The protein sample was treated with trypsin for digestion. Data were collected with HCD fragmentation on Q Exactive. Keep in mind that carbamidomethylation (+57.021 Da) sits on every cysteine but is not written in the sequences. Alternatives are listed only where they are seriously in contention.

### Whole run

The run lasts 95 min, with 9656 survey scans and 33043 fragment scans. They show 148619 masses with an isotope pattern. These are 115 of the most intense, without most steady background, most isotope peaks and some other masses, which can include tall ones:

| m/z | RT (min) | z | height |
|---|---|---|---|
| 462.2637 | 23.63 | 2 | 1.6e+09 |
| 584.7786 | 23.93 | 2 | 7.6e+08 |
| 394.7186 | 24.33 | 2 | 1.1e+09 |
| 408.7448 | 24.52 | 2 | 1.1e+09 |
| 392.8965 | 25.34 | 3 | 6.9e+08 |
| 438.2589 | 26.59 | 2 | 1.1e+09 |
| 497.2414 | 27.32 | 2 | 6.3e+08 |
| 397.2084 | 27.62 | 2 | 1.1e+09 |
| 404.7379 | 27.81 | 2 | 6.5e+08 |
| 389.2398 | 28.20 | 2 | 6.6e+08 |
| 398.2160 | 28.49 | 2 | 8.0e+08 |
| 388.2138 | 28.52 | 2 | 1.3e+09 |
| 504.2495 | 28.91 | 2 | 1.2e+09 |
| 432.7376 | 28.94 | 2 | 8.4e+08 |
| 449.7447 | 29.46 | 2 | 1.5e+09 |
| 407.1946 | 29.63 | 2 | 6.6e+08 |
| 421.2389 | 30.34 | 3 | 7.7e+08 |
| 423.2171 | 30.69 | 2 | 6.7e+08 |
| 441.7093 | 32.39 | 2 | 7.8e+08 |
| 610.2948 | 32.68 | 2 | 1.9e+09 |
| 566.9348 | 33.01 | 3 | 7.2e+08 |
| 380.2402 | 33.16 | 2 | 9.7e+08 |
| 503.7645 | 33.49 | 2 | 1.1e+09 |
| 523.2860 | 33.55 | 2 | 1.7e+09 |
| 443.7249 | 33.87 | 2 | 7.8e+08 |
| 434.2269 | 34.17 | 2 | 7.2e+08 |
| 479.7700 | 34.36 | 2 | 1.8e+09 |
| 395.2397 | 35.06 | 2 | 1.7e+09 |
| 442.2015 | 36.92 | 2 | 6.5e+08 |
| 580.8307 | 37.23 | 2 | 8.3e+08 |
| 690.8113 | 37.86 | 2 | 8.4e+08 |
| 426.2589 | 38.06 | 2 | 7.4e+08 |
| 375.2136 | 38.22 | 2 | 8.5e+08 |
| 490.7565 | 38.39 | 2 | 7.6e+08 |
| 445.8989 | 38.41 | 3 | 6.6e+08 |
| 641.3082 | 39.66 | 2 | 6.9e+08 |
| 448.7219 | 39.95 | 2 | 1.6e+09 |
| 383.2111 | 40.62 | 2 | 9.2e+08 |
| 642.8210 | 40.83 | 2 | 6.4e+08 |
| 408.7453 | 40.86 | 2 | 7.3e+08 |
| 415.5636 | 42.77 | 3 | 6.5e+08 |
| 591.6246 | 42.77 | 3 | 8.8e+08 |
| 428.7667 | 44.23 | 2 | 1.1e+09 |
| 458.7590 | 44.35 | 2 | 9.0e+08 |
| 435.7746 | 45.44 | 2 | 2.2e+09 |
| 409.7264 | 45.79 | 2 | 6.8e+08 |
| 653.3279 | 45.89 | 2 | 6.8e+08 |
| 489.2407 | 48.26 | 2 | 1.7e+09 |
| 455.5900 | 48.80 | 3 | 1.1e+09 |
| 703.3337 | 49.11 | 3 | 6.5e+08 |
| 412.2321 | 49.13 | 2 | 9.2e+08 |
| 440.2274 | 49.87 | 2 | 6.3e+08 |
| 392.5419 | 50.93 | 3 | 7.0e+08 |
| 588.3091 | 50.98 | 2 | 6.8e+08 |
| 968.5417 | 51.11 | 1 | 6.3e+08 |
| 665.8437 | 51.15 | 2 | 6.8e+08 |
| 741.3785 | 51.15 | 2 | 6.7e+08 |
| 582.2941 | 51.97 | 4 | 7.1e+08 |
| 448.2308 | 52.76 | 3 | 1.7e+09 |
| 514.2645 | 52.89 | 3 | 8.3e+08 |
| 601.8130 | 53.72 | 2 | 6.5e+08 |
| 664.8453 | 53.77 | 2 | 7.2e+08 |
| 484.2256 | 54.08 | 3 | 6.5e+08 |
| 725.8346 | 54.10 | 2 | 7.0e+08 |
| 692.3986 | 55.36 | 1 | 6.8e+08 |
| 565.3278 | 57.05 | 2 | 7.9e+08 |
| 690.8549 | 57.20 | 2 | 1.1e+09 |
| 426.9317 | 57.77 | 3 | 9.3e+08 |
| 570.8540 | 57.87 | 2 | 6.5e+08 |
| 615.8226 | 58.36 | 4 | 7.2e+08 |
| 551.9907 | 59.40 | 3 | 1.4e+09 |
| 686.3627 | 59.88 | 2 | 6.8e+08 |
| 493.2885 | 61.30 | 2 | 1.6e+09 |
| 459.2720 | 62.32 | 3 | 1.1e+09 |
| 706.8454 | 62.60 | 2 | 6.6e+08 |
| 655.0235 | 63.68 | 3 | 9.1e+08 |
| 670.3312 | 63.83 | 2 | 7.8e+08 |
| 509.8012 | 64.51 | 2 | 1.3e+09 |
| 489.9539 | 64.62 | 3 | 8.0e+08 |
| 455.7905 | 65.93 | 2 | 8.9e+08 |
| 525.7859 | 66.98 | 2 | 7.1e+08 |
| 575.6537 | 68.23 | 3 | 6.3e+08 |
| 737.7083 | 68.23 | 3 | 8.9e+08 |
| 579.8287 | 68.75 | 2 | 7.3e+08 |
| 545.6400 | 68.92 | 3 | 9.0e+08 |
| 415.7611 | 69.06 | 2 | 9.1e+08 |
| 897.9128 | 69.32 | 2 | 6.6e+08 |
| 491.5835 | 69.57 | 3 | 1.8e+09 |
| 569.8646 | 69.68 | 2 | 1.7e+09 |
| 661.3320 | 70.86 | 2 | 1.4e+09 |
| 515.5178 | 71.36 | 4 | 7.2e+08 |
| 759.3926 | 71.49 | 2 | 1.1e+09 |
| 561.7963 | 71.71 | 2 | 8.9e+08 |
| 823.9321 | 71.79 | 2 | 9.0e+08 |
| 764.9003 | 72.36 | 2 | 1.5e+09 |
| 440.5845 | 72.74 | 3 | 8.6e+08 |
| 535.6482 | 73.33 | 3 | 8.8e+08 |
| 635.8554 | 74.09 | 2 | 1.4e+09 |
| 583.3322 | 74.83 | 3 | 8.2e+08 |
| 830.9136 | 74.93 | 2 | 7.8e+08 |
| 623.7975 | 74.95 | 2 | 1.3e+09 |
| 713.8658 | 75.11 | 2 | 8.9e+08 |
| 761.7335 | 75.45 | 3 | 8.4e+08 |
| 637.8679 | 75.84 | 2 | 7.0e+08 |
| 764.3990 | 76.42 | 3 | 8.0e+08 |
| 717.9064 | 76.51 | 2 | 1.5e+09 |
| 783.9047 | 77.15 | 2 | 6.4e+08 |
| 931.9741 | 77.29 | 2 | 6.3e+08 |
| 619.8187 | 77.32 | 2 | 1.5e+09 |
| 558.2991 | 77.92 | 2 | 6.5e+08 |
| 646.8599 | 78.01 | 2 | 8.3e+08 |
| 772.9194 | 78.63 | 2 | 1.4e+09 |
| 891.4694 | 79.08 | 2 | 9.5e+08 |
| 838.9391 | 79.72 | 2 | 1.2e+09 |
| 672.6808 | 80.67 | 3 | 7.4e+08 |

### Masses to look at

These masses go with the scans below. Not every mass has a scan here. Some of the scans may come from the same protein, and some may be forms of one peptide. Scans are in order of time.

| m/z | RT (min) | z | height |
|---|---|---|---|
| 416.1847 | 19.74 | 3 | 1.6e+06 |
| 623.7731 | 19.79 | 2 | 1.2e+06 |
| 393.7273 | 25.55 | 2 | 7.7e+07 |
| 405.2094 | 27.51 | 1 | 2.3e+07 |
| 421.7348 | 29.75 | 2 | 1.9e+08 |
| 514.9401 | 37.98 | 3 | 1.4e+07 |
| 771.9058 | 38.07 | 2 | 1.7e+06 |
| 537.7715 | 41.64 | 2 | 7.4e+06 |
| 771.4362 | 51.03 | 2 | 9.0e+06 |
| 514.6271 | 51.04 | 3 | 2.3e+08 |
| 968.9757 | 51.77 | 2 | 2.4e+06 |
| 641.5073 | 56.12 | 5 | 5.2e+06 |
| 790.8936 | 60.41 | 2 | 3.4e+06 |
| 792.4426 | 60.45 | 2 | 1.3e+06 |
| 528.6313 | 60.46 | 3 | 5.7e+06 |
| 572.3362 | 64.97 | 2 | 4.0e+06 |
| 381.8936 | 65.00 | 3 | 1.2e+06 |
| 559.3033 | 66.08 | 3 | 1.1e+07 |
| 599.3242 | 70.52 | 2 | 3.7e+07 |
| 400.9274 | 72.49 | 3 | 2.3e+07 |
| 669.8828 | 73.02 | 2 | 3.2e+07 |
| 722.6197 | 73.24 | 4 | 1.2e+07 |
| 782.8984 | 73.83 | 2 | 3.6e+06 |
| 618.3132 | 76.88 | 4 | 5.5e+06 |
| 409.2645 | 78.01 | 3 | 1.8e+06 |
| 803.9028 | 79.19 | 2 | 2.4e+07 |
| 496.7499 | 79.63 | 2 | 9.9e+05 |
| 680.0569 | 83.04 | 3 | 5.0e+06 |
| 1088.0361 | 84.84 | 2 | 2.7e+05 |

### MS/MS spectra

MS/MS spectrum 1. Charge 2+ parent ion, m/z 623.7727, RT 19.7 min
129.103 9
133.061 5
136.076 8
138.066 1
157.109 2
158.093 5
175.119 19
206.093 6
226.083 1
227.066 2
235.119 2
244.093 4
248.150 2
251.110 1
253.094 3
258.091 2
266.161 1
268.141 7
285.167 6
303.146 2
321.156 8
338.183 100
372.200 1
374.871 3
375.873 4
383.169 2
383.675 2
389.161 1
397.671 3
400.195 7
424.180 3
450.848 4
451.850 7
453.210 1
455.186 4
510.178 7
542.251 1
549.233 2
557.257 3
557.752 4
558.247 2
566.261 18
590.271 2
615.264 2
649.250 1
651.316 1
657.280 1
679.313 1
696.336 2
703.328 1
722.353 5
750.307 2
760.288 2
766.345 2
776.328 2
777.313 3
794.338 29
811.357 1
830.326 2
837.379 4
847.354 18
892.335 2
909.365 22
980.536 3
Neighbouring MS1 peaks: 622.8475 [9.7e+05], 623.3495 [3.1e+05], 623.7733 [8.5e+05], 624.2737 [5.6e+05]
Assignments: y1 175.119, y2 338.183, y3 453.210, y4 590.271, y5 750.307, y6 847.354, y6++ 424.180, y8++ 566.261, b2 244.093, b3 400.195, b5 657.280, b6 794.338, b6++ 397.671, b7 909.365, b7++ 455.186, y1-H2O 157.109, y1-NH3 158.093, y2-NH3 321.156, y6-NH3 830.326, y8-H2O++ 557.257, y8-NH3++ 557.752, b2-H2O 226.083, b2-NH3 227.066, b3-NH3 383.169, b6-H2O 776.328, b6-NH3 777.313, b6-NH3++ 389.161, b7-NH3 892.335, a3 372.200, a6 766.345, precursor-NH3++ 615.264, int(HD) 253.094, int(PC) 258.091, int(QR) 285.167, int(PCHD) 510.178, int(QRPC) 542.251, Y immonium 136.076
Candidate: DQRPCHDYR
Match confidence: very strong
Competing matches: nothing close

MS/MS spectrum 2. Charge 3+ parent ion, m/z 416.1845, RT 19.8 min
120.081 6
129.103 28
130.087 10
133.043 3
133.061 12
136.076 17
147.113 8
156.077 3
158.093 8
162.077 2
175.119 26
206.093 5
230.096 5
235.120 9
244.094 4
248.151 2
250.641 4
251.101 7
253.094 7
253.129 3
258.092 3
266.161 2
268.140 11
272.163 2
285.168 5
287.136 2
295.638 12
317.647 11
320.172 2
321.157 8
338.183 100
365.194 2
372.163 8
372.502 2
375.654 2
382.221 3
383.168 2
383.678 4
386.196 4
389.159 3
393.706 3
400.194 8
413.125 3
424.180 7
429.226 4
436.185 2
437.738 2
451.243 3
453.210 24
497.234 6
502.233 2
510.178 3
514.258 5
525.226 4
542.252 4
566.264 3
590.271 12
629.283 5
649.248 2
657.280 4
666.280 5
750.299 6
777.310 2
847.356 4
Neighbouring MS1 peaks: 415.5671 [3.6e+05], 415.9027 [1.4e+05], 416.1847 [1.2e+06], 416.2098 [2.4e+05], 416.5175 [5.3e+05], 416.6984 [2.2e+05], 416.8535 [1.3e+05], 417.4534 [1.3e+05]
Same neutral mass as scan 1, at another charge and at about the same time. Recurring here: scan 1's y1, y2, y3, y4, y5, y6, y6++ and y8++.
Assignments: y1 175.119, y2 338.183, y3 453.210, y4 590.271, y4++ 295.638, y5 750.299, y5++ 375.654, y6 847.356, y6++ 424.180, y7++ 502.233, y8++ 566.264, b2 244.094, b3 400.194, b5 657.280, y1-NH3 158.093, y2-H2O 320.172, y2-NH3 321.157, y3-NH3 436.185, b3-NH3 383.168, b6-NH3 777.310, b6-NH3++ 389.159, a5 629.283, int(PC-CO) 230.096, int(HD) 253.094, int(PC) 258.092, int(QR) 285.168, int(QRP) 382.221, int(CHD) 413.125, int(PCHD) 510.178, int(QRPC) 542.252, C(cam) immonium 133.043, Y immonium 136.076
Candidate: DQRPCHDYR
Match confidence: very strong
Competing matches: nothing close

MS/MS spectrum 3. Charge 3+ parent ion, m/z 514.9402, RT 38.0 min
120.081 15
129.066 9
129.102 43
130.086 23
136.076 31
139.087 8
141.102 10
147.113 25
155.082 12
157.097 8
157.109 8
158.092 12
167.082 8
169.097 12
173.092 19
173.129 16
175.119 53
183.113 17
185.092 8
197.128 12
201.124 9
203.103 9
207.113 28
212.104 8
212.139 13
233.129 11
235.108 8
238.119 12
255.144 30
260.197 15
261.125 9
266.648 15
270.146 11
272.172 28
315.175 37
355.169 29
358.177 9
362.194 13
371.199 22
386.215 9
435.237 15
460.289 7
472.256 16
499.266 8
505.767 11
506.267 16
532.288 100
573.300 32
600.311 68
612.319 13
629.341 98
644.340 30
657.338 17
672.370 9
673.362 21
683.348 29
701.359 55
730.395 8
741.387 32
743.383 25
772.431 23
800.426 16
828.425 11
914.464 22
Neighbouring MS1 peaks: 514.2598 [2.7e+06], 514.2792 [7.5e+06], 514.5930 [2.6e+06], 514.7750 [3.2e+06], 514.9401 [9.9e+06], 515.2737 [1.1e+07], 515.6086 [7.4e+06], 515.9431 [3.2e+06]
Assignments: y1 175.119, y2 272.172, y3 435.237, y4 532.288, y4++ 266.648, y5 629.341, y5++ 315.175, y6 743.383, y8++ 472.256, b3 386.215, b5 600.311, b6 701.359, b7 800.426, b8 914.464, b9++ 506.267, y1-H2O 157.109, y1-NH3 158.092, y2-NH3 255.144, y5-NH3 612.319, b2-H2O 212.104, b6-H2O 683.348, a6 673.362, a7 772.431, int(TV-CO) 173.129, int(TV-H2O) 183.113, int(TV) 201.124, int(PY-CO) 233.129, int(PY) 261.125, int(PPY) 358.177, int(QRVD) 499.266, Y immonium 136.076
Candidate: TQRVDTVNPPYPR
Match confidence: very strong
Competing matches: nothing close

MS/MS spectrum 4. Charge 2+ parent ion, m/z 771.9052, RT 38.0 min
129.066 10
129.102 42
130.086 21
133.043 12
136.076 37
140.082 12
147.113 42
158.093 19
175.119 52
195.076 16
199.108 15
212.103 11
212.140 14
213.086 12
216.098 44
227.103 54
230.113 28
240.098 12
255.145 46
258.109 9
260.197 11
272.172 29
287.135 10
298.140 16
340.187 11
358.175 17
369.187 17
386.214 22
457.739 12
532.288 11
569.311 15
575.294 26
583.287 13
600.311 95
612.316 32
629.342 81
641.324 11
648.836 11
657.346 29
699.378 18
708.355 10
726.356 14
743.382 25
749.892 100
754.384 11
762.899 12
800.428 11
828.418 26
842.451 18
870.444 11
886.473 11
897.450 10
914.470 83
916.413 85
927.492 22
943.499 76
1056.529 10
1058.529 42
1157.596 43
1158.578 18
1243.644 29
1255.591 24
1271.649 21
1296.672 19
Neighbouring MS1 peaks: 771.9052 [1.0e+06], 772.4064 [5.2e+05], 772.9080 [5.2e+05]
The same neutral mass as scan 3, in a different charge state and at about the same time. Recurring here: that scan's b5, b7, b8, y1, y2, y4, y5 and y6.
Assignments: y1 175.119, y2 272.172, y4 532.288, y5 629.342, y6 743.382, y7 842.451, y8 943.499, y9 1058.529, y10 1157.596, y11++ 657.346, b2 230.113, b3 386.214, b5 600.311, b7 800.428, b8 914.470, b8++ 457.739, b11 1271.649, y1-NH3 158.093, y2-NH3 255.145, y5-NH3 612.316, y6-NH3 726.356, y11-NH3 1296.672, y11-NH3++ 648.836, b2-H2O 212.103, b2-NH3 213.086, b3-NH3 369.187, b5-NH3 583.287, b8-NH3 897.450, a8 886.473, a11 1243.644, precursor-H2O++ 762.899, int(PPY) 358.175, Y immonium 136.076
Candidate: TQRVDTVNPPYPR
Match confidence: very strong
Competing matches: nothing close

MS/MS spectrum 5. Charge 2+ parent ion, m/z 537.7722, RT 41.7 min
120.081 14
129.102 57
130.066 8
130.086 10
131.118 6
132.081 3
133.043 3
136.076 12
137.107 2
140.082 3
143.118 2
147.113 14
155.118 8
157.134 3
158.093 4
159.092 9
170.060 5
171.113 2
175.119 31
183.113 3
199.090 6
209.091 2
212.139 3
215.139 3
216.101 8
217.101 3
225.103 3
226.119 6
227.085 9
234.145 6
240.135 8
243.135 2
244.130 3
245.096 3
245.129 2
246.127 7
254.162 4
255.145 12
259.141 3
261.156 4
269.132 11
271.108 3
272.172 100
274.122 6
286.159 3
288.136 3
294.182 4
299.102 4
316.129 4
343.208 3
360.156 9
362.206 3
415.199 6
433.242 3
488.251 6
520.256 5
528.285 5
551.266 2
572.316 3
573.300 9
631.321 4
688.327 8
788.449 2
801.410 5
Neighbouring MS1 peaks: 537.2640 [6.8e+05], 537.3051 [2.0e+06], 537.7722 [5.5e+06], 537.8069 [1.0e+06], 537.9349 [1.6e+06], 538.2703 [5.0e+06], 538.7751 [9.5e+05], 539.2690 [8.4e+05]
Assignments: y1 175.119, y2 272.172, y5 631.321, b2 316.129, y1-NH3 158.093, y2-H2O 254.162, y2-NH3 255.145, a2 288.136, int(PFD) 360.156, int(KPFD) 488.251, F immonium 120.081, W immonium 159.092
Candidate: WEKPFDPR
Match confidence: very strong
Competing matches: nothing close

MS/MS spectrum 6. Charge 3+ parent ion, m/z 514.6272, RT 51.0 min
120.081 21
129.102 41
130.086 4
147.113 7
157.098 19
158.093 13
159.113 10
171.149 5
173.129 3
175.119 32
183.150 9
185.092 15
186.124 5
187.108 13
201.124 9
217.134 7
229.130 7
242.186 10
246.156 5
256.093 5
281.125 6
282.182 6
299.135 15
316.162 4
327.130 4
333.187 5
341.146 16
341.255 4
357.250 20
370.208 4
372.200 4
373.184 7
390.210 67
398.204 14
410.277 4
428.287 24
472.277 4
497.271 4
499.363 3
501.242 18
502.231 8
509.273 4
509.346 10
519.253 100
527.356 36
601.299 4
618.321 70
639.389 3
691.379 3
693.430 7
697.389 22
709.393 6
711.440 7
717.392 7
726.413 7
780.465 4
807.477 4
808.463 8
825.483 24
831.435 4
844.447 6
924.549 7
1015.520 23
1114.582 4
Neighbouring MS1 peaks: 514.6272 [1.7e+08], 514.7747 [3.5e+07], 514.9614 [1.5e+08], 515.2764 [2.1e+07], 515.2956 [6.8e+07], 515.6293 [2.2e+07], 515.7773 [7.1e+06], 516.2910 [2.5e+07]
Assignments: y1 175.119, y2 246.156, y3 333.187, y4 390.210, y5 519.253, y6 618.321, y7 717.392, y8 831.435, y10 1015.520, y11 1114.582, b2 187.108, b4 428.287, b5 527.356, b7 711.440, b8 825.483, b9 924.549, y1-NH3 158.093, y2-NH3 229.130, y3-NH3 316.162, y4-H2O 372.200, y4-NH3 373.184, y5-H2O 501.242, y5-NH3 502.231, y6-NH3 601.299, b3-H2O 282.182, b4-H2O 410.277, b5-H2O 509.346, b7-H2O 693.430, b8-H2O 807.477, b8-NH3 808.463, a2 159.113, a5 499.363, int(PS-CO) 157.098, int(SL-CO) 173.129, int(PS) 185.092, int(SL) 201.124, int(LK) 242.186, int(PSN-H2O) 281.125, int(PSN) 299.135, int(LKV) 341.255, int(VPSN) 398.204, int(PSNVV) 497.271
Candidate: VSLKVPSNVVEGSAR
Match confidence: very strong
Competing matches: nothing close

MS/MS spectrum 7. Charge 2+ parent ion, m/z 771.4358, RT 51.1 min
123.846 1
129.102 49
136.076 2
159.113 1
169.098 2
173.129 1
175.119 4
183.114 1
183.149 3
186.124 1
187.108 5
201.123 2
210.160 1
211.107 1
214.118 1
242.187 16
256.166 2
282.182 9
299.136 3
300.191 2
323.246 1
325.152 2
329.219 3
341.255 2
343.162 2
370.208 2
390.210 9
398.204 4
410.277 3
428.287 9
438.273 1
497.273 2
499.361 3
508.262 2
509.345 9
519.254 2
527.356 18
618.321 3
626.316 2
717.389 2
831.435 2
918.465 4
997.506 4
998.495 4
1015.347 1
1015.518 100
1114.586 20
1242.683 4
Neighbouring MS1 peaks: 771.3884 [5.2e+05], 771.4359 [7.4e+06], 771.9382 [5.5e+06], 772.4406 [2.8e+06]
Same neutral mass as scan 6, at another charge and at about the same time. The peaks in common include scan 6's y1, y4, y5, y6, y7, y8, y10 and y11.
Assignments: y1 175.119, y4 390.210, y5 519.254, y6 618.321, y7 717.389, y8 831.435, y9 918.465, y10 1015.518, y10++ 508.262, y11 1114.586, y12 1242.683, b2 187.108, b3 300.191, b4 428.287, b5 527.356, y10-H2O 997.506, y10-NH3 998.495, b2-H2O 169.098, b3-H2O 282.182, b4-H2O 410.277, b5-H2O 509.345, a2 159.113, a5 499.361, int(SL-CO) 173.129, int(SL-H2O) 183.114, int(NV-CO) 186.124, int(SL) 201.123, int(NV) 214.118, int(LK) 242.187, int(PSN) 299.136, int(SLK) 329.219, int(LKV) 341.255, int(VPSN) 398.204, int(PSNVV) 497.273, int(PSNVVE) 626.316
Candidate: VSLKVPSNVVEGSAR
Match confidence: very strong
Competing matches: nothing close

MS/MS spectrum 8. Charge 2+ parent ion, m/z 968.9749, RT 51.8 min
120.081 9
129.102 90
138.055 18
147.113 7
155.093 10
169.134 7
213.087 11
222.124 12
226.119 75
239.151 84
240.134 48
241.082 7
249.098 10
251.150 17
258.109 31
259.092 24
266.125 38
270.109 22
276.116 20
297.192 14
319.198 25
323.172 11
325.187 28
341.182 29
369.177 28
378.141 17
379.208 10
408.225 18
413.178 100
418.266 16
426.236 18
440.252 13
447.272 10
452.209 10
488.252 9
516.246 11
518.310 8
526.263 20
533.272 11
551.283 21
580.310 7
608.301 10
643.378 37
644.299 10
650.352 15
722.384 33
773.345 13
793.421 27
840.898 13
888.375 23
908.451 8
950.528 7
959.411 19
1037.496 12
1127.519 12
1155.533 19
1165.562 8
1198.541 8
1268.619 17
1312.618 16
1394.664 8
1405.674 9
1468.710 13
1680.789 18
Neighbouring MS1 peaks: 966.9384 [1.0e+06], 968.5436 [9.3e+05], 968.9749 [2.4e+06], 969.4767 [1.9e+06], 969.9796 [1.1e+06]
Assignments: y2 276.116, y3 413.178, y6 722.384, y7 793.421, y8 908.451, y9 1037.496, y13 1468.710, y15 1680.789, y15++ 840.898, b5 526.263, b12 1312.618, y2-H2O 258.109, y2-NH3 259.092, b2-H2O 239.151, b2-NH3 240.134, b6-NH3 608.301, b11-NH3 1198.541, b13-NH3 1394.664, int(PD) 213.087, int(IH) 251.150, int(HQ) 266.125, int(PDG) 270.109, int(KPD) 341.182, int(PDGV) 369.177, int(IHQ) 379.208, int(PVIH) 447.272, int(PDGVF) 516.246, F immonium 120.081
Candidate: QKPDGVFQEDAPVIHQE
Match confidence: very strong
Competing matches: nothing close

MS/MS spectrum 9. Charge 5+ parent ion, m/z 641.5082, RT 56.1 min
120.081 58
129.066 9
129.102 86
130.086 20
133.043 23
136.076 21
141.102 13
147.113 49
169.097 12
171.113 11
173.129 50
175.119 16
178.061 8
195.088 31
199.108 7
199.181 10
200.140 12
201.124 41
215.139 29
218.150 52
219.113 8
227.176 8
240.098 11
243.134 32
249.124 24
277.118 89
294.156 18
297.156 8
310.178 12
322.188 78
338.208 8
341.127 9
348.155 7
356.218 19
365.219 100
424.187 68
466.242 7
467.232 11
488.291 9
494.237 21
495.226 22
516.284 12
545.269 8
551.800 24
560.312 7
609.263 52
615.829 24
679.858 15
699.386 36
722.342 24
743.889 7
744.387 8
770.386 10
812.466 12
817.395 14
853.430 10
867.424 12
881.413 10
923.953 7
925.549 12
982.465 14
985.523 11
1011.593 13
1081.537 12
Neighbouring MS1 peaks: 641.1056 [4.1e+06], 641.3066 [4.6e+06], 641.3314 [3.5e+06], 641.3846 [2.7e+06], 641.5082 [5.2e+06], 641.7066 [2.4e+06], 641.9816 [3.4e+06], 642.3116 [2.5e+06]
Assignments: y1 175.119, y2 322.188, y3++ 219.113, y4 494.237, y5 609.263, y6 722.342, b2 195.088, b3 294.156, b9++ 516.284, b10++ 551.800, b11++ 615.829, b12++ 679.858, b13++ 743.889, b15++ 867.424, F immonium 120.081, C(cam) immonium 133.043, b13++ M+1 744.387
Candidate: GHVHFRPTVAQQQSCPTCSTSLLN[+0.9840]GDFR selected as M+2
Match confidence: strong
Competing matches: nothing close

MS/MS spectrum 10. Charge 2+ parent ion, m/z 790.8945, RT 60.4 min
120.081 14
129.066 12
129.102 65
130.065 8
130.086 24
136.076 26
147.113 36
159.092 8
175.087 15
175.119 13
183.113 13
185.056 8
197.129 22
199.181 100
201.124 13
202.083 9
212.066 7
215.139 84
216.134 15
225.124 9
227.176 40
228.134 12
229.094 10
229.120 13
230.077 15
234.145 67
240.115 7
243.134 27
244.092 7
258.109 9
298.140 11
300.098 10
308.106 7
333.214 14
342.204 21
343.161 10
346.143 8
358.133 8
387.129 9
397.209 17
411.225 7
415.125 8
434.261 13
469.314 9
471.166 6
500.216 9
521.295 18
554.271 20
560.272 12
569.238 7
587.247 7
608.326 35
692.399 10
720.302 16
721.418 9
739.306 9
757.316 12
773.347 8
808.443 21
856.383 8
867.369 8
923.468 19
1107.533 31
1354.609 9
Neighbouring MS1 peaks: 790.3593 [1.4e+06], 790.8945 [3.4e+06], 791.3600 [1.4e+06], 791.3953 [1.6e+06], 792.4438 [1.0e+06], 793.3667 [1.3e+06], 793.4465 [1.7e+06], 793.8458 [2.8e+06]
Assignments: y1 147.113, y2 234.145, y3 333.214, y4 434.261, y5 521.295, y6 608.326, y8 808.443, y9 923.468, y12 1354.609, b2 227.176, b3 342.204, b6 773.347, y1-H2O 129.102, y1-NH3 130.086, y2-H2O 216.134, y10-H2O 1107.533, y10-H2O++ 554.271, a2 199.181, int(SL-H2O) 183.113, int(SL) 201.124, int(DN-CO) 202.083, int(LD) 229.120, int(DN) 230.077, int(LDN) 343.161, W immonium 159.092
Candidate: LLDNW[+15.9949]DSLSSTVSK
Match confidence: moderate
Competing matches: nothing close

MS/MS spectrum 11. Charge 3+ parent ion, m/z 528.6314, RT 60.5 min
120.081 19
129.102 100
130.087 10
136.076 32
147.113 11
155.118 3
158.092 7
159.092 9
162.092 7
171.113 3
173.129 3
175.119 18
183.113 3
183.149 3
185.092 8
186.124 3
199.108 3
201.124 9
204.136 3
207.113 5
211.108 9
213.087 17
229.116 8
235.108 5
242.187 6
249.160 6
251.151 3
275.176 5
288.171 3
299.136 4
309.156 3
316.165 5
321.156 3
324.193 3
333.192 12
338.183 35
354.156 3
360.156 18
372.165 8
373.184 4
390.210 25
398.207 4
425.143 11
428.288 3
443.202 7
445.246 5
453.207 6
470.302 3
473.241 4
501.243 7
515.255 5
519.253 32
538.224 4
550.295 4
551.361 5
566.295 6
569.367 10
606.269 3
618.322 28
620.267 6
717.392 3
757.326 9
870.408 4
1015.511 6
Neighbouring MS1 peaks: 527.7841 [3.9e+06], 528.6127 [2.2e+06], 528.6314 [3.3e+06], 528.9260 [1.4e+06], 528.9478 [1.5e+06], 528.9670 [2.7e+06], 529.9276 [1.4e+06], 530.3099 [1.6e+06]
Compared with scan 6, this peptide measures about 42.01 Da heavier. Recurring here: scan 6's y1, y3, y4, y5, y6, y7 and y10. Moved by the same mass: that scan's b2 to 229.116, b4 to 470.302, b5 to 569.367.
Assignments: y1 175.119, y3 333.192, y4 390.210, y5 519.253, y6 618.322, y7 717.392, y10 1015.511, b2 229.116, b4 470.302, b5 569.367, y1-NH3 158.092, y3-NH3 316.165, y4-NH3 373.184, y5-H2O 501.243, b2-H2O 211.108, b3-H2O 324.193, b5-H2O 551.361, a2 201.124, int(PSN) 299.136, int(VPSN) 398.207, int(SLKV) 428.288
Candidate: [+42.0106]-VSLKVPSNVVEGSAR
Match confidence: strong
Competing matches: nothing close

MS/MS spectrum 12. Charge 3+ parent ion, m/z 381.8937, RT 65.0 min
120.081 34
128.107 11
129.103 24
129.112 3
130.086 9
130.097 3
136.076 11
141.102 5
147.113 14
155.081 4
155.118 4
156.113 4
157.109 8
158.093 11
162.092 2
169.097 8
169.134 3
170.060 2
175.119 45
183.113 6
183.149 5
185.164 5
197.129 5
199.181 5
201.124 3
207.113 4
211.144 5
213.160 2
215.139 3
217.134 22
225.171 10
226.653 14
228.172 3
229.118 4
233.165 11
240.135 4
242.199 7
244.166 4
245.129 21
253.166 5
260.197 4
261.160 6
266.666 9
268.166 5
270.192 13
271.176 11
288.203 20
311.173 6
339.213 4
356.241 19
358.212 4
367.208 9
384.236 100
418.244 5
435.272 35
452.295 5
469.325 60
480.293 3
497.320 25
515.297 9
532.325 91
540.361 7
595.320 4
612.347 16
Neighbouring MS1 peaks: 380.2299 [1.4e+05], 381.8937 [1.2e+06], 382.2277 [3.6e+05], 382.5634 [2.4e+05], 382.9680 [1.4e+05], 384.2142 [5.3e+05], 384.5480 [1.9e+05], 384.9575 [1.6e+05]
Assignments: y1 175.119, y2 288.203, y3 435.272, y4 532.325, y4++ 266.666, b2 270.192, b3 384.236, b4 497.320, b5 612.347, y1-H2O 157.109, y1-NH3 158.093, y2-NH3 271.176, y3-NH3 418.244, y4-NH3 515.297, b2-NH3 253.166, b3-NH3 367.208, b4-NH3 480.293, b5-NH3 595.320, a1 129.112, a2 242.199, a3 356.241, a4 469.325, int(ID-CO) 201.124, int(PF-CO) 217.134, int(ID) 229.118, int(FL-CO) 233.165, int(PF) 245.129, int(FL) 261.160, int(PFL) 358.212, F immonium 120.081
Candidate: RINIDPFLR
Match confidence: very strong
Competing matches: nothing close

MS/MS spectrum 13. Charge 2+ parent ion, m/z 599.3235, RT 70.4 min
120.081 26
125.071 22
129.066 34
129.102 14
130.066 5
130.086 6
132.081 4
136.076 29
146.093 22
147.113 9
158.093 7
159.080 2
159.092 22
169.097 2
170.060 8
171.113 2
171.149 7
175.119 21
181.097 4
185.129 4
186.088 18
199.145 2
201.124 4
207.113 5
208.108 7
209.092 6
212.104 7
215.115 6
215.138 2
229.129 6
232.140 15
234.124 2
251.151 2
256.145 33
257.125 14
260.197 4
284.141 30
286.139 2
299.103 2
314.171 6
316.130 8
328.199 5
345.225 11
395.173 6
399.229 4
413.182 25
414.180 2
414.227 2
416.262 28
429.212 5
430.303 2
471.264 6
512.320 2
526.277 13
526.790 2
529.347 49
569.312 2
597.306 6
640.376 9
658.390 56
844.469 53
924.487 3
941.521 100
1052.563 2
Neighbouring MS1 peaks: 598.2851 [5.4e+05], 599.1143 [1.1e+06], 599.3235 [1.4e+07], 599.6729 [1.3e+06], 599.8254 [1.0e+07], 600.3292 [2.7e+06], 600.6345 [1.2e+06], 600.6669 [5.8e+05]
Assignments: y1 175.119, y2 232.140, y3 345.225, y4 416.262, y5 529.347, y6 658.390, y7 844.469, y8 941.521, y8++ 471.264, b2 129.066, b3 257.125, y1-NH3 158.093, y2-NH3 215.115, y3-NH3 328.199, y5-NH3 512.320, y6-H2O 640.376, y7-NH3++ 414.227, y8-NH3 924.487, y9-NH3 1052.563, a3 229.129, int(LG) 171.113, int(LA) 185.129, int(GQ) 186.088, int(PW-CO) 256.145, int(PW) 284.141, int(ELA) 314.171, int(WE) 316.130, int(PWE-H2O) 395.173, int(PWE) 413.182, int(WEL) 429.212, int(PWELA) 597.306, W immonium 159.092
Candidate: AGQPWELALGR
Match confidence: very strong
Competing matches: nothing close

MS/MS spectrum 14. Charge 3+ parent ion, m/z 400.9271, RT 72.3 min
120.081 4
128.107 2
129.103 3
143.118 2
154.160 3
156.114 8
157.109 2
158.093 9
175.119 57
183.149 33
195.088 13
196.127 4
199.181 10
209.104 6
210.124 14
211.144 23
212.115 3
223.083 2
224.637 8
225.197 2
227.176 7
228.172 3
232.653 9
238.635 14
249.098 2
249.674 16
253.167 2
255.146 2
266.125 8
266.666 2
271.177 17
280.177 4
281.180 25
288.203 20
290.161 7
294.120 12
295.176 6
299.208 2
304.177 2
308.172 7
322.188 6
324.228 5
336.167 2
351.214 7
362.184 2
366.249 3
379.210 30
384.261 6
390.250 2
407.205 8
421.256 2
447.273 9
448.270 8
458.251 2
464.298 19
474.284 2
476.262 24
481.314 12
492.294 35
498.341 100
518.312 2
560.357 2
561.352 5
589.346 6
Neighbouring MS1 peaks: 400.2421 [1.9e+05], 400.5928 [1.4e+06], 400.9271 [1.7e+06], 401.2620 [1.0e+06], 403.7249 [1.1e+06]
Assignments: y1 175.119, y2 288.203, y4 498.341, y4++ 249.674, b3 322.188, b4 379.210, b5 492.294, b6 589.346, b6++ 295.176, y1-H2O 157.109, y1-NH3 158.093, y2-NH3 271.177, y3-NH3 384.261, y4-NH3 481.314, b3-H2O 304.177, b5-H2O 474.284, a4 351.214, a5 464.298, a6 561.352, int(LP-CO) 183.149, int(HG) 195.088, int(LL-CO) 199.181, int(AH) 209.104, int(LP) 211.144, int(LL) 227.176, int(AHG) 266.125, int(HGL) 308.172, int(LPL) 324.228
Candidate: LAHGLPLPLLR selected as M+1
Match confidence: very strong
Competing matches: nothing close

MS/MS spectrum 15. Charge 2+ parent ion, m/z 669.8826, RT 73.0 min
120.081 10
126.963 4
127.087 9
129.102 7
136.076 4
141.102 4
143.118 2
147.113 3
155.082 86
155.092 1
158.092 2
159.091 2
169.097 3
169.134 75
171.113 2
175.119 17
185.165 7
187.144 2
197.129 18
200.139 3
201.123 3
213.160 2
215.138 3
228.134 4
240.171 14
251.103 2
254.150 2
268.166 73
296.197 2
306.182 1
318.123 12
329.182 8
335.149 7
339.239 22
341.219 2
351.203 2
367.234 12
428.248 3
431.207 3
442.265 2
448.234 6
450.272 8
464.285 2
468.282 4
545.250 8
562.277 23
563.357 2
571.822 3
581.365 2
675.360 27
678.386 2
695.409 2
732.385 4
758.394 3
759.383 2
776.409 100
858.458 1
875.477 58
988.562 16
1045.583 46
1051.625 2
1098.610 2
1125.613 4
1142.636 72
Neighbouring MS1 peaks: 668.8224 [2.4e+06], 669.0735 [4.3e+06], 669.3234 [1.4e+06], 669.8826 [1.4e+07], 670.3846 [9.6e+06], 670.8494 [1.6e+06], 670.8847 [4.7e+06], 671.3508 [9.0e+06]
Assignments: y1 175.119, y2 335.149, y3 448.234, y4 562.277, y5 675.360, y6 776.409, y7 875.477, y8 988.562, y9 1045.583, y10 1142.636, y10++ 571.822, b2 197.129, b4 351.203, b5 464.285, b6 563.357, y1-NH3 158.092, y2-NH3 318.123, y3-NH3 431.207, y4-NH3 545.250, y6-H2O 758.394, y6-NH3 759.383, y7-NH3 858.458, y10-NH3 1125.613, a2 169.134, int(PG-CO) 127.087, int(GL-CO) 143.118, int(PG) 155.082, int(GL) 171.113, int(LV-CO) 185.165, int(TI-CO) 187.144, int(IN-CO) 200.139, int(VT) 201.123, int(LV) 213.160, int(TI) 215.138, int(IN) 228.134, int(VPG) 254.150, int(PGL) 268.166, int(TIN) 329.182, int(INI) 341.219, int(VPGL) 367.234, int(VTIN) 428.248, int(TINI) 442.265, int(PGLVT) 468.282, int(PGLVTI) 581.365
Candidate: PVPGLVTINICR
Match confidence: very strong
Competing matches: nothing close

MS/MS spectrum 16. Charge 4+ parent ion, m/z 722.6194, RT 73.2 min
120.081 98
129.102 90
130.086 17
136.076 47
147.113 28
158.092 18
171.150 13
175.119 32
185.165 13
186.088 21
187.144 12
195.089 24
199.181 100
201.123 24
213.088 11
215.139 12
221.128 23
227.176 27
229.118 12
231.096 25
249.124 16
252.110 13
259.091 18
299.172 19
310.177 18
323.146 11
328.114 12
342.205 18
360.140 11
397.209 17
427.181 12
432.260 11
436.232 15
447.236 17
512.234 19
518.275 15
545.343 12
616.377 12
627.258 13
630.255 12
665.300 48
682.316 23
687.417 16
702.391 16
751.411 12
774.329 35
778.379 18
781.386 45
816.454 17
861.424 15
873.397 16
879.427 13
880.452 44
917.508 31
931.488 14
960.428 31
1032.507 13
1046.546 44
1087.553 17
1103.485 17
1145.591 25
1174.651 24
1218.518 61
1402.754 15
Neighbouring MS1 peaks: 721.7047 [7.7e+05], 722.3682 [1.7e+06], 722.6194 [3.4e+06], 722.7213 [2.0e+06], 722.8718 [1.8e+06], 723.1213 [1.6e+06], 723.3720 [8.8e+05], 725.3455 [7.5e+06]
Assignments: y1 175.119, y3 432.260, y4 545.343, y5 616.377, y6 687.417, y7 816.454, y8 917.508, y9 1046.546, y10 1174.651, y12 1402.754, y13++ 751.411, y15++ 880.452, b2 195.089, b3 252.110, b4 323.146, b5 436.232, b7 665.300, b8 778.379, b9 879.427, b22+++ 781.386, y1-NH3 158.092, b9-H2O 861.424, int(ALN) 299.172, int(TEE) 360.140, F immonium 120.081
Candidate: GHGALNDLTFTEEVDLKETEAALKER selected as M+1
Match confidence: very strong
Competing matches: nothing close

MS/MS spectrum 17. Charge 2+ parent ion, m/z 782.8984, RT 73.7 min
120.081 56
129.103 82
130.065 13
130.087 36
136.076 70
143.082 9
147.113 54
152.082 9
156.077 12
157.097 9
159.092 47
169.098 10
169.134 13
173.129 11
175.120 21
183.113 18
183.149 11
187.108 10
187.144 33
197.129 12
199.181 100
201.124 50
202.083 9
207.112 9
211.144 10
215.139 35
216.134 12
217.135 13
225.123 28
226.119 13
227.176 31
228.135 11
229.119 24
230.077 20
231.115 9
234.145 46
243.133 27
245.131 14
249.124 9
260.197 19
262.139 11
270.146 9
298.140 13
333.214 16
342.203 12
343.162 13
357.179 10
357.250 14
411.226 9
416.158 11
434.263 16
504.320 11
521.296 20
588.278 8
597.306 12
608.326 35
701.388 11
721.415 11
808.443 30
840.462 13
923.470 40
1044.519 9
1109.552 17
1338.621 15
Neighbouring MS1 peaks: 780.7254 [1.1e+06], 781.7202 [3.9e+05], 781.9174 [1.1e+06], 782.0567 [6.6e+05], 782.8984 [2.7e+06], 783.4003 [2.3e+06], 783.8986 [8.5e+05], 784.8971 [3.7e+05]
Assignments: y1 147.113, y2 234.145, y3 333.214, y4 434.263, y5 521.296, y6 608.326, y7 721.415, y8 808.443, y9 923.470, y10 1109.552, y12 1338.621, b2 227.176, b3 342.203, y1-H2O 129.103, y1-NH3 130.087, y2-H2O 216.134, a2 199.181, int(LDN) 343.162, int(DNW) 416.158, W immonium 159.092
Candidate: LLDNWDSLSSTVSK
Match confidence: very strong
Competing matches: nothing close

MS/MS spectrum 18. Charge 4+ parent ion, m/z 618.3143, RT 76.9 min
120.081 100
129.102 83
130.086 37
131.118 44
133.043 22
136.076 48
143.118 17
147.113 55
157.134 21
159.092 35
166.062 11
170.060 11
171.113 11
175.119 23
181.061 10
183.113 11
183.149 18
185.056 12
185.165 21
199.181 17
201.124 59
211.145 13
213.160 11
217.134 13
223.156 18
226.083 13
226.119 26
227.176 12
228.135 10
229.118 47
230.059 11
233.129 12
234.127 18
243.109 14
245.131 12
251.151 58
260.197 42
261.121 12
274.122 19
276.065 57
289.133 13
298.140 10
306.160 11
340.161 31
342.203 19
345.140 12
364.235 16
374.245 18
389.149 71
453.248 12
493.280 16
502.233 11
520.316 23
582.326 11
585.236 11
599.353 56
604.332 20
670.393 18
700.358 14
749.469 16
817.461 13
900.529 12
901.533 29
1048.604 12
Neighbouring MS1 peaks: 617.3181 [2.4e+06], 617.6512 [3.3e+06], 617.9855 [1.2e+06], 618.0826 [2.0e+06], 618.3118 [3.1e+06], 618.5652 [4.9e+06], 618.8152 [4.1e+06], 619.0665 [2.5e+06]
Assignments: y1 147.113, y2 260.197, y3 374.245, y5 599.353, y6 670.393, y7 817.461, b2 274.122, b3 389.149, b4 502.233, y1-H2O 129.102, y1-NH3 130.086, y5-NH3 582.326, int(PQN) 340.161, int(DLL) 342.203, int(PQNL) 453.248, F immonium 120.081, C(cam) immonium 133.043
Candidate: LCDLLVANN[+0.9840]HFAHFFAPQNLK
Match confidence: weak
Competing matches: LCDLLVAN[+0.9840]NHFAHFFAPQNLK (weak)

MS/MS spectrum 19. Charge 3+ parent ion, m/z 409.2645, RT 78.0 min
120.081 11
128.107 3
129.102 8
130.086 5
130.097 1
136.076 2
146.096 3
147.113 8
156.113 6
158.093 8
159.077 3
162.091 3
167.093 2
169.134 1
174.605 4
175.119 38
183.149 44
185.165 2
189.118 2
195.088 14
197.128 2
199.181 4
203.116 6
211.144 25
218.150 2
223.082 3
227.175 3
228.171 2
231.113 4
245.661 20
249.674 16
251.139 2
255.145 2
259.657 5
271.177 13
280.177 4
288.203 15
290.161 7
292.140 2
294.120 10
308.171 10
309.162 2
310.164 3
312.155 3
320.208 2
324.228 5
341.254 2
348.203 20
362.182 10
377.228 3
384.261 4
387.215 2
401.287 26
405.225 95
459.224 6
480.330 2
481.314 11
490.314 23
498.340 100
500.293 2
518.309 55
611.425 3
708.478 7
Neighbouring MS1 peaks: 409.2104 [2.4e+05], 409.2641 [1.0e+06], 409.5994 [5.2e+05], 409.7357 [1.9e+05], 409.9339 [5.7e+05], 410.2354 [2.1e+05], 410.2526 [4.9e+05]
Assignments: y1 175.119, y2 288.203, y3 401.287, y4 498.340, y4++ 249.674, y5 611.425, y6 708.478, b2 211.144, b3 348.203, b3++ 174.605, b4 405.225, b4++ 203.116, b5 518.309, b5++ 259.657, y1-NH3 158.093, y2-NH3 271.177, y3-NH3 384.261, y4-H2O 480.330, y4-NH3 481.314, b4-H2O 387.215, b5-H2O 500.293, a2 183.149, a3 320.208, a4 377.228, a5 490.314, int(HG-CO) 167.093, int(HG) 195.088, int(LL-CO) 199.181, int(LL) 227.175, int(HGL) 308.171, int(LPL) 324.228
Candidate: [+26.0157]-LAHGLPLPLLR
Match confidence: strong
Competing matches: nothing close

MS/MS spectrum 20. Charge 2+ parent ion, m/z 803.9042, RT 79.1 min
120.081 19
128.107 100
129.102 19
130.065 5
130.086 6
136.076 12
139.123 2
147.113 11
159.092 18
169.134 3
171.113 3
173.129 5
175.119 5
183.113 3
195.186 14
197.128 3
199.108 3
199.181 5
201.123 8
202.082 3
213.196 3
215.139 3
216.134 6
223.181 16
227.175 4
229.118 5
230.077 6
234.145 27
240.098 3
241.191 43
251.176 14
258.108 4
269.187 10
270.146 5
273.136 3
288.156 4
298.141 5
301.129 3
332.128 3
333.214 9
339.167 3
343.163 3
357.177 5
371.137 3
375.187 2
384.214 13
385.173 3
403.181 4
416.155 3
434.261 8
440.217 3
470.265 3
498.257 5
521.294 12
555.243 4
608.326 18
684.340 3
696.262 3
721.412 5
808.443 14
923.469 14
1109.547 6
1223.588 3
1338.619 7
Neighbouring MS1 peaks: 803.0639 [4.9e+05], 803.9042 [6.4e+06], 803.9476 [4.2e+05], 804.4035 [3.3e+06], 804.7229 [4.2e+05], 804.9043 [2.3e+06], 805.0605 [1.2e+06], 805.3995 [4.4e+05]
Relative to scan 17, this peptide measures about 42.01 Da heavier. Shared peaks include that scan's y4, y5, y6, y7, y8, y9, y10 and y12. Shifted by that mass: scan 17's b2 to 269.187, b3 to 384.214.
Assignments: y1 147.113, y2 234.145, y3 333.214, y4 434.261, y5 521.294, y6 608.326, y7 721.412, y8 808.443, y9 923.469, y10 1109.547, y11 1223.588, y12 1338.619, b2 269.187, b3 384.214, b4 498.257, b5 684.340, y1-H2O 129.102, y1-NH3 130.086, y2-H2O 216.134, b2-H2O 251.176, a1 128.107, a2 241.191, a4 470.265, int(SL-CO) 173.129, int(SL-H2O) 183.113, int(SL) 201.123, int(DN-CO) 202.082, int(LD) 229.118, int(DN) 230.077, int(SLS-H2O) 270.146, int(NW-CO) 273.136, int(SLS) 288.156, int(NW) 301.129, int(LDN) 343.163, int(SLSS) 375.187, int(DSLS) 403.181, int(DNW) 416.155, W immonium 159.092
Candidate: [+42.0106]-LLDNWDSLSSTVSK
Match confidence: strong
Competing matches: nothing close

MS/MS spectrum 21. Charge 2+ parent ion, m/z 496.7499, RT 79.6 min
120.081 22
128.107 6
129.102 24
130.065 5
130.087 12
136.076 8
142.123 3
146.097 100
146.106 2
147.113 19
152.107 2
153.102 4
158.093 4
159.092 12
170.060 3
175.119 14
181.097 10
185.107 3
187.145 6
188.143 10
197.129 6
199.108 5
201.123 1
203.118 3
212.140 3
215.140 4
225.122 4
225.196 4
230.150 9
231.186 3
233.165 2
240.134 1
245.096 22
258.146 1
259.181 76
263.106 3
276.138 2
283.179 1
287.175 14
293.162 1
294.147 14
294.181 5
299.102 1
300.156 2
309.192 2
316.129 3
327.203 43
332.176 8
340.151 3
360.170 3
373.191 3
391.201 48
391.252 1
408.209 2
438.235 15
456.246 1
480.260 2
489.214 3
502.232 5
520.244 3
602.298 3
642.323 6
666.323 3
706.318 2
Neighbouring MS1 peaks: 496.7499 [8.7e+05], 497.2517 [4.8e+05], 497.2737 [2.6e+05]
Assignments: y1 147.113, y2 294.147, y3 391.201, y4 520.244, y5 706.318, b2 287.175, b4 602.298, y1-H2O 129.102, y1-NH3 130.087, y2-CH4SO 230.150, y2-H2O 276.138, y3-CH4SO 327.203, y3-H2O 373.191, y4-CH4SO 456.246, y4-H2O 502.232, y5-CH4SO 642.323, a2 259.181, F immonium 120.081, W immonium 159.092
Candidate: [+26.0157]-LFWEPM[+15.9949]K
Match confidence: strong
Competing matches: nothing close

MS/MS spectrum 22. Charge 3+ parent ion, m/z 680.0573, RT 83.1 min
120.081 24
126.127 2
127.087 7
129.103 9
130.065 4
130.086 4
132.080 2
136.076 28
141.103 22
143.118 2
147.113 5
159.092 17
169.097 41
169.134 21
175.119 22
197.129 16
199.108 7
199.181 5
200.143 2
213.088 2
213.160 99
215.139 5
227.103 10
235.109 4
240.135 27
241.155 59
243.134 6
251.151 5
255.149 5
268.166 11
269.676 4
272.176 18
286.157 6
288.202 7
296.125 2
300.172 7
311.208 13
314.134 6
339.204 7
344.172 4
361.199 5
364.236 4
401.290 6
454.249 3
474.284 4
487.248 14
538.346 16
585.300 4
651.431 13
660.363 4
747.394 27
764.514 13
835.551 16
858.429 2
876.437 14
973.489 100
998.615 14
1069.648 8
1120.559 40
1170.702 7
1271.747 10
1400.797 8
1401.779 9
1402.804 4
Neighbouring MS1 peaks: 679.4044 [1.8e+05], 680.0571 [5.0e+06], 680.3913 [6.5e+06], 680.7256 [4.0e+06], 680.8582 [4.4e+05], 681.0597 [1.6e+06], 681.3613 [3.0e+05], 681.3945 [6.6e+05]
Assignments: y1 175.119, y2 288.202, y3 401.290, y4 538.346, y4++ 269.676, y5 651.431, y6 764.514, y7 835.551, y8 998.615, y9 1069.648, y10 1170.702, y11 1271.747, y12 1400.797, b2 169.097, b3 240.135, b4 339.204, a2 141.103, a4 311.208, int(PAV) 268.166, int(LLH) 364.236, Y immonium 136.076, W immonium 159.092
Candidate: APAVWIETTAYALLHILR
Match confidence: very strong
Competing matches: nothing close

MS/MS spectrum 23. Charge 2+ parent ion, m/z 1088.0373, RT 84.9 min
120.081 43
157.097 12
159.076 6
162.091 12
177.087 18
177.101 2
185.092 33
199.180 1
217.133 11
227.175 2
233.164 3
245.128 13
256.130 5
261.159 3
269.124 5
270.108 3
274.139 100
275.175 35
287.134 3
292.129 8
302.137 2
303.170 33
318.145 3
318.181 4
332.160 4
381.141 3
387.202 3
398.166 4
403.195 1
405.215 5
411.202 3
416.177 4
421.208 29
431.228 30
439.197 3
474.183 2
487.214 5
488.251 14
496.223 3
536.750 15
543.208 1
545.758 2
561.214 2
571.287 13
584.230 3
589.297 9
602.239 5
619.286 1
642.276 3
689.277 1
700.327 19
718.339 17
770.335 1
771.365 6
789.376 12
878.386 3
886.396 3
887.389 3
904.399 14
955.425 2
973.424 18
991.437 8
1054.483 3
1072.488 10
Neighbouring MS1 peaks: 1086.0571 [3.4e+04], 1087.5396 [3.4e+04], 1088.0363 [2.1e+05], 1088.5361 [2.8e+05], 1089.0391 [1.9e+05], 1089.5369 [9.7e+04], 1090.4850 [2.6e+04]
Assignments: y2 177.087, y3 274.139, y4 421.208, b2 303.170, b3 431.228, b4 488.251, b5 589.297, b6 718.339, b7 789.376, b8 904.399, b9 991.437, y2-H2O 159.076, y3-H2O 256.130, y4-H2O 403.195, b5-H2O 571.287, b6-H2O 700.327, b7-H2O 771.365, b8-H2O 886.396, b9-H2O 973.424, b10-H2O 1072.488, a2 275.175, int(PS-CO) 157.097, int(PS) 185.092, int(LI-CO) 199.180, int(FP-CO) 217.133, int(LI) 227.175, int(FL-CO) 233.164, int(FP) 245.128, int(FL) 261.159, int(QGT-H2O) 269.124, int(QGT) 287.134, int(YQ) 292.129, int(GFL) 318.181, int(FPS) 332.160, int(SGFL) 405.215, int(QGTE) 416.177, int(FSGF) 439.197, F immonium 120.081
Candidate: [+26.0157]-IYQGTEADSVFSGFLIFPSA
Match confidence: strong
Competing matches: nothing close

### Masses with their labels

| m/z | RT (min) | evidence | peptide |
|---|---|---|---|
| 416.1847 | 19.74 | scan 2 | DQRPCHDYR |
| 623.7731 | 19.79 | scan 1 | DQRPCHDYR |
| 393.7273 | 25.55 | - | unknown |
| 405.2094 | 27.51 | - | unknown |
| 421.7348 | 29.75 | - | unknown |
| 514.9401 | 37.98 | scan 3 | TQRVDTVNPPYPR |
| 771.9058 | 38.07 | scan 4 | TQRVDTVNPPYPR |
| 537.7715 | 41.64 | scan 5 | WEKPFDPR |
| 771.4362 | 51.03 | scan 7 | VSLKVPSNVVEGSAR |
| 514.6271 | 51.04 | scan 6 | VSLKVPSNVVEGSAR |
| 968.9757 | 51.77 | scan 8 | QKPDGVFQEDAPVIHQE |
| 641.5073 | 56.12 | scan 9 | GHVHFRPTVAQQQSCPTCSTSLLN[+0.9840]GDFR selected as M+2 |
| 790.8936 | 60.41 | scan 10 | LLDNW[+15.9949]DSLSSTVSK (uncertain) |
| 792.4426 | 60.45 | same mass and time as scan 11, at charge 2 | [+42.0106]-VSLKVPSNVVEGSAR |
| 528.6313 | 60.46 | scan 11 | [+42.0106]-VSLKVPSNVVEGSAR |
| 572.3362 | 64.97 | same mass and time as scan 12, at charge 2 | RINIDPFLR |
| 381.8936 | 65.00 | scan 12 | RINIDPFLR |
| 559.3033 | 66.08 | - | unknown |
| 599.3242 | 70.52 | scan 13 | AGQPWELALGR |
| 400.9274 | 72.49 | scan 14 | LAHGLPLPLLR selected as M+1 |
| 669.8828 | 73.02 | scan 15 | PVPGLVTINICR |
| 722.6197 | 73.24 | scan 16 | GHGALNDLTFTEEVDLKETEAALKER selected as M+1 |
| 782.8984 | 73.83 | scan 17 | LLDNWDSLSSTVSK |
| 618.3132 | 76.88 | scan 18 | LCDLLVANN[+0.9840]HFAHFFAPQNLK (uncertain) |
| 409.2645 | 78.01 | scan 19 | [+26.0157]-LAHGLPLPLLR |
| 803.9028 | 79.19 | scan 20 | [+42.0106]-LLDNWDSLSSTVSK |
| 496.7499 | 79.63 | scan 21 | [+26.0157]-LFWEPM[+15.9949]K |
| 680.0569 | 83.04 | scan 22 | APAVWIETTAYALLHILR |
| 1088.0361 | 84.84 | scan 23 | [+26.0157]-IYQGTEADSVFSGFLIFPSA |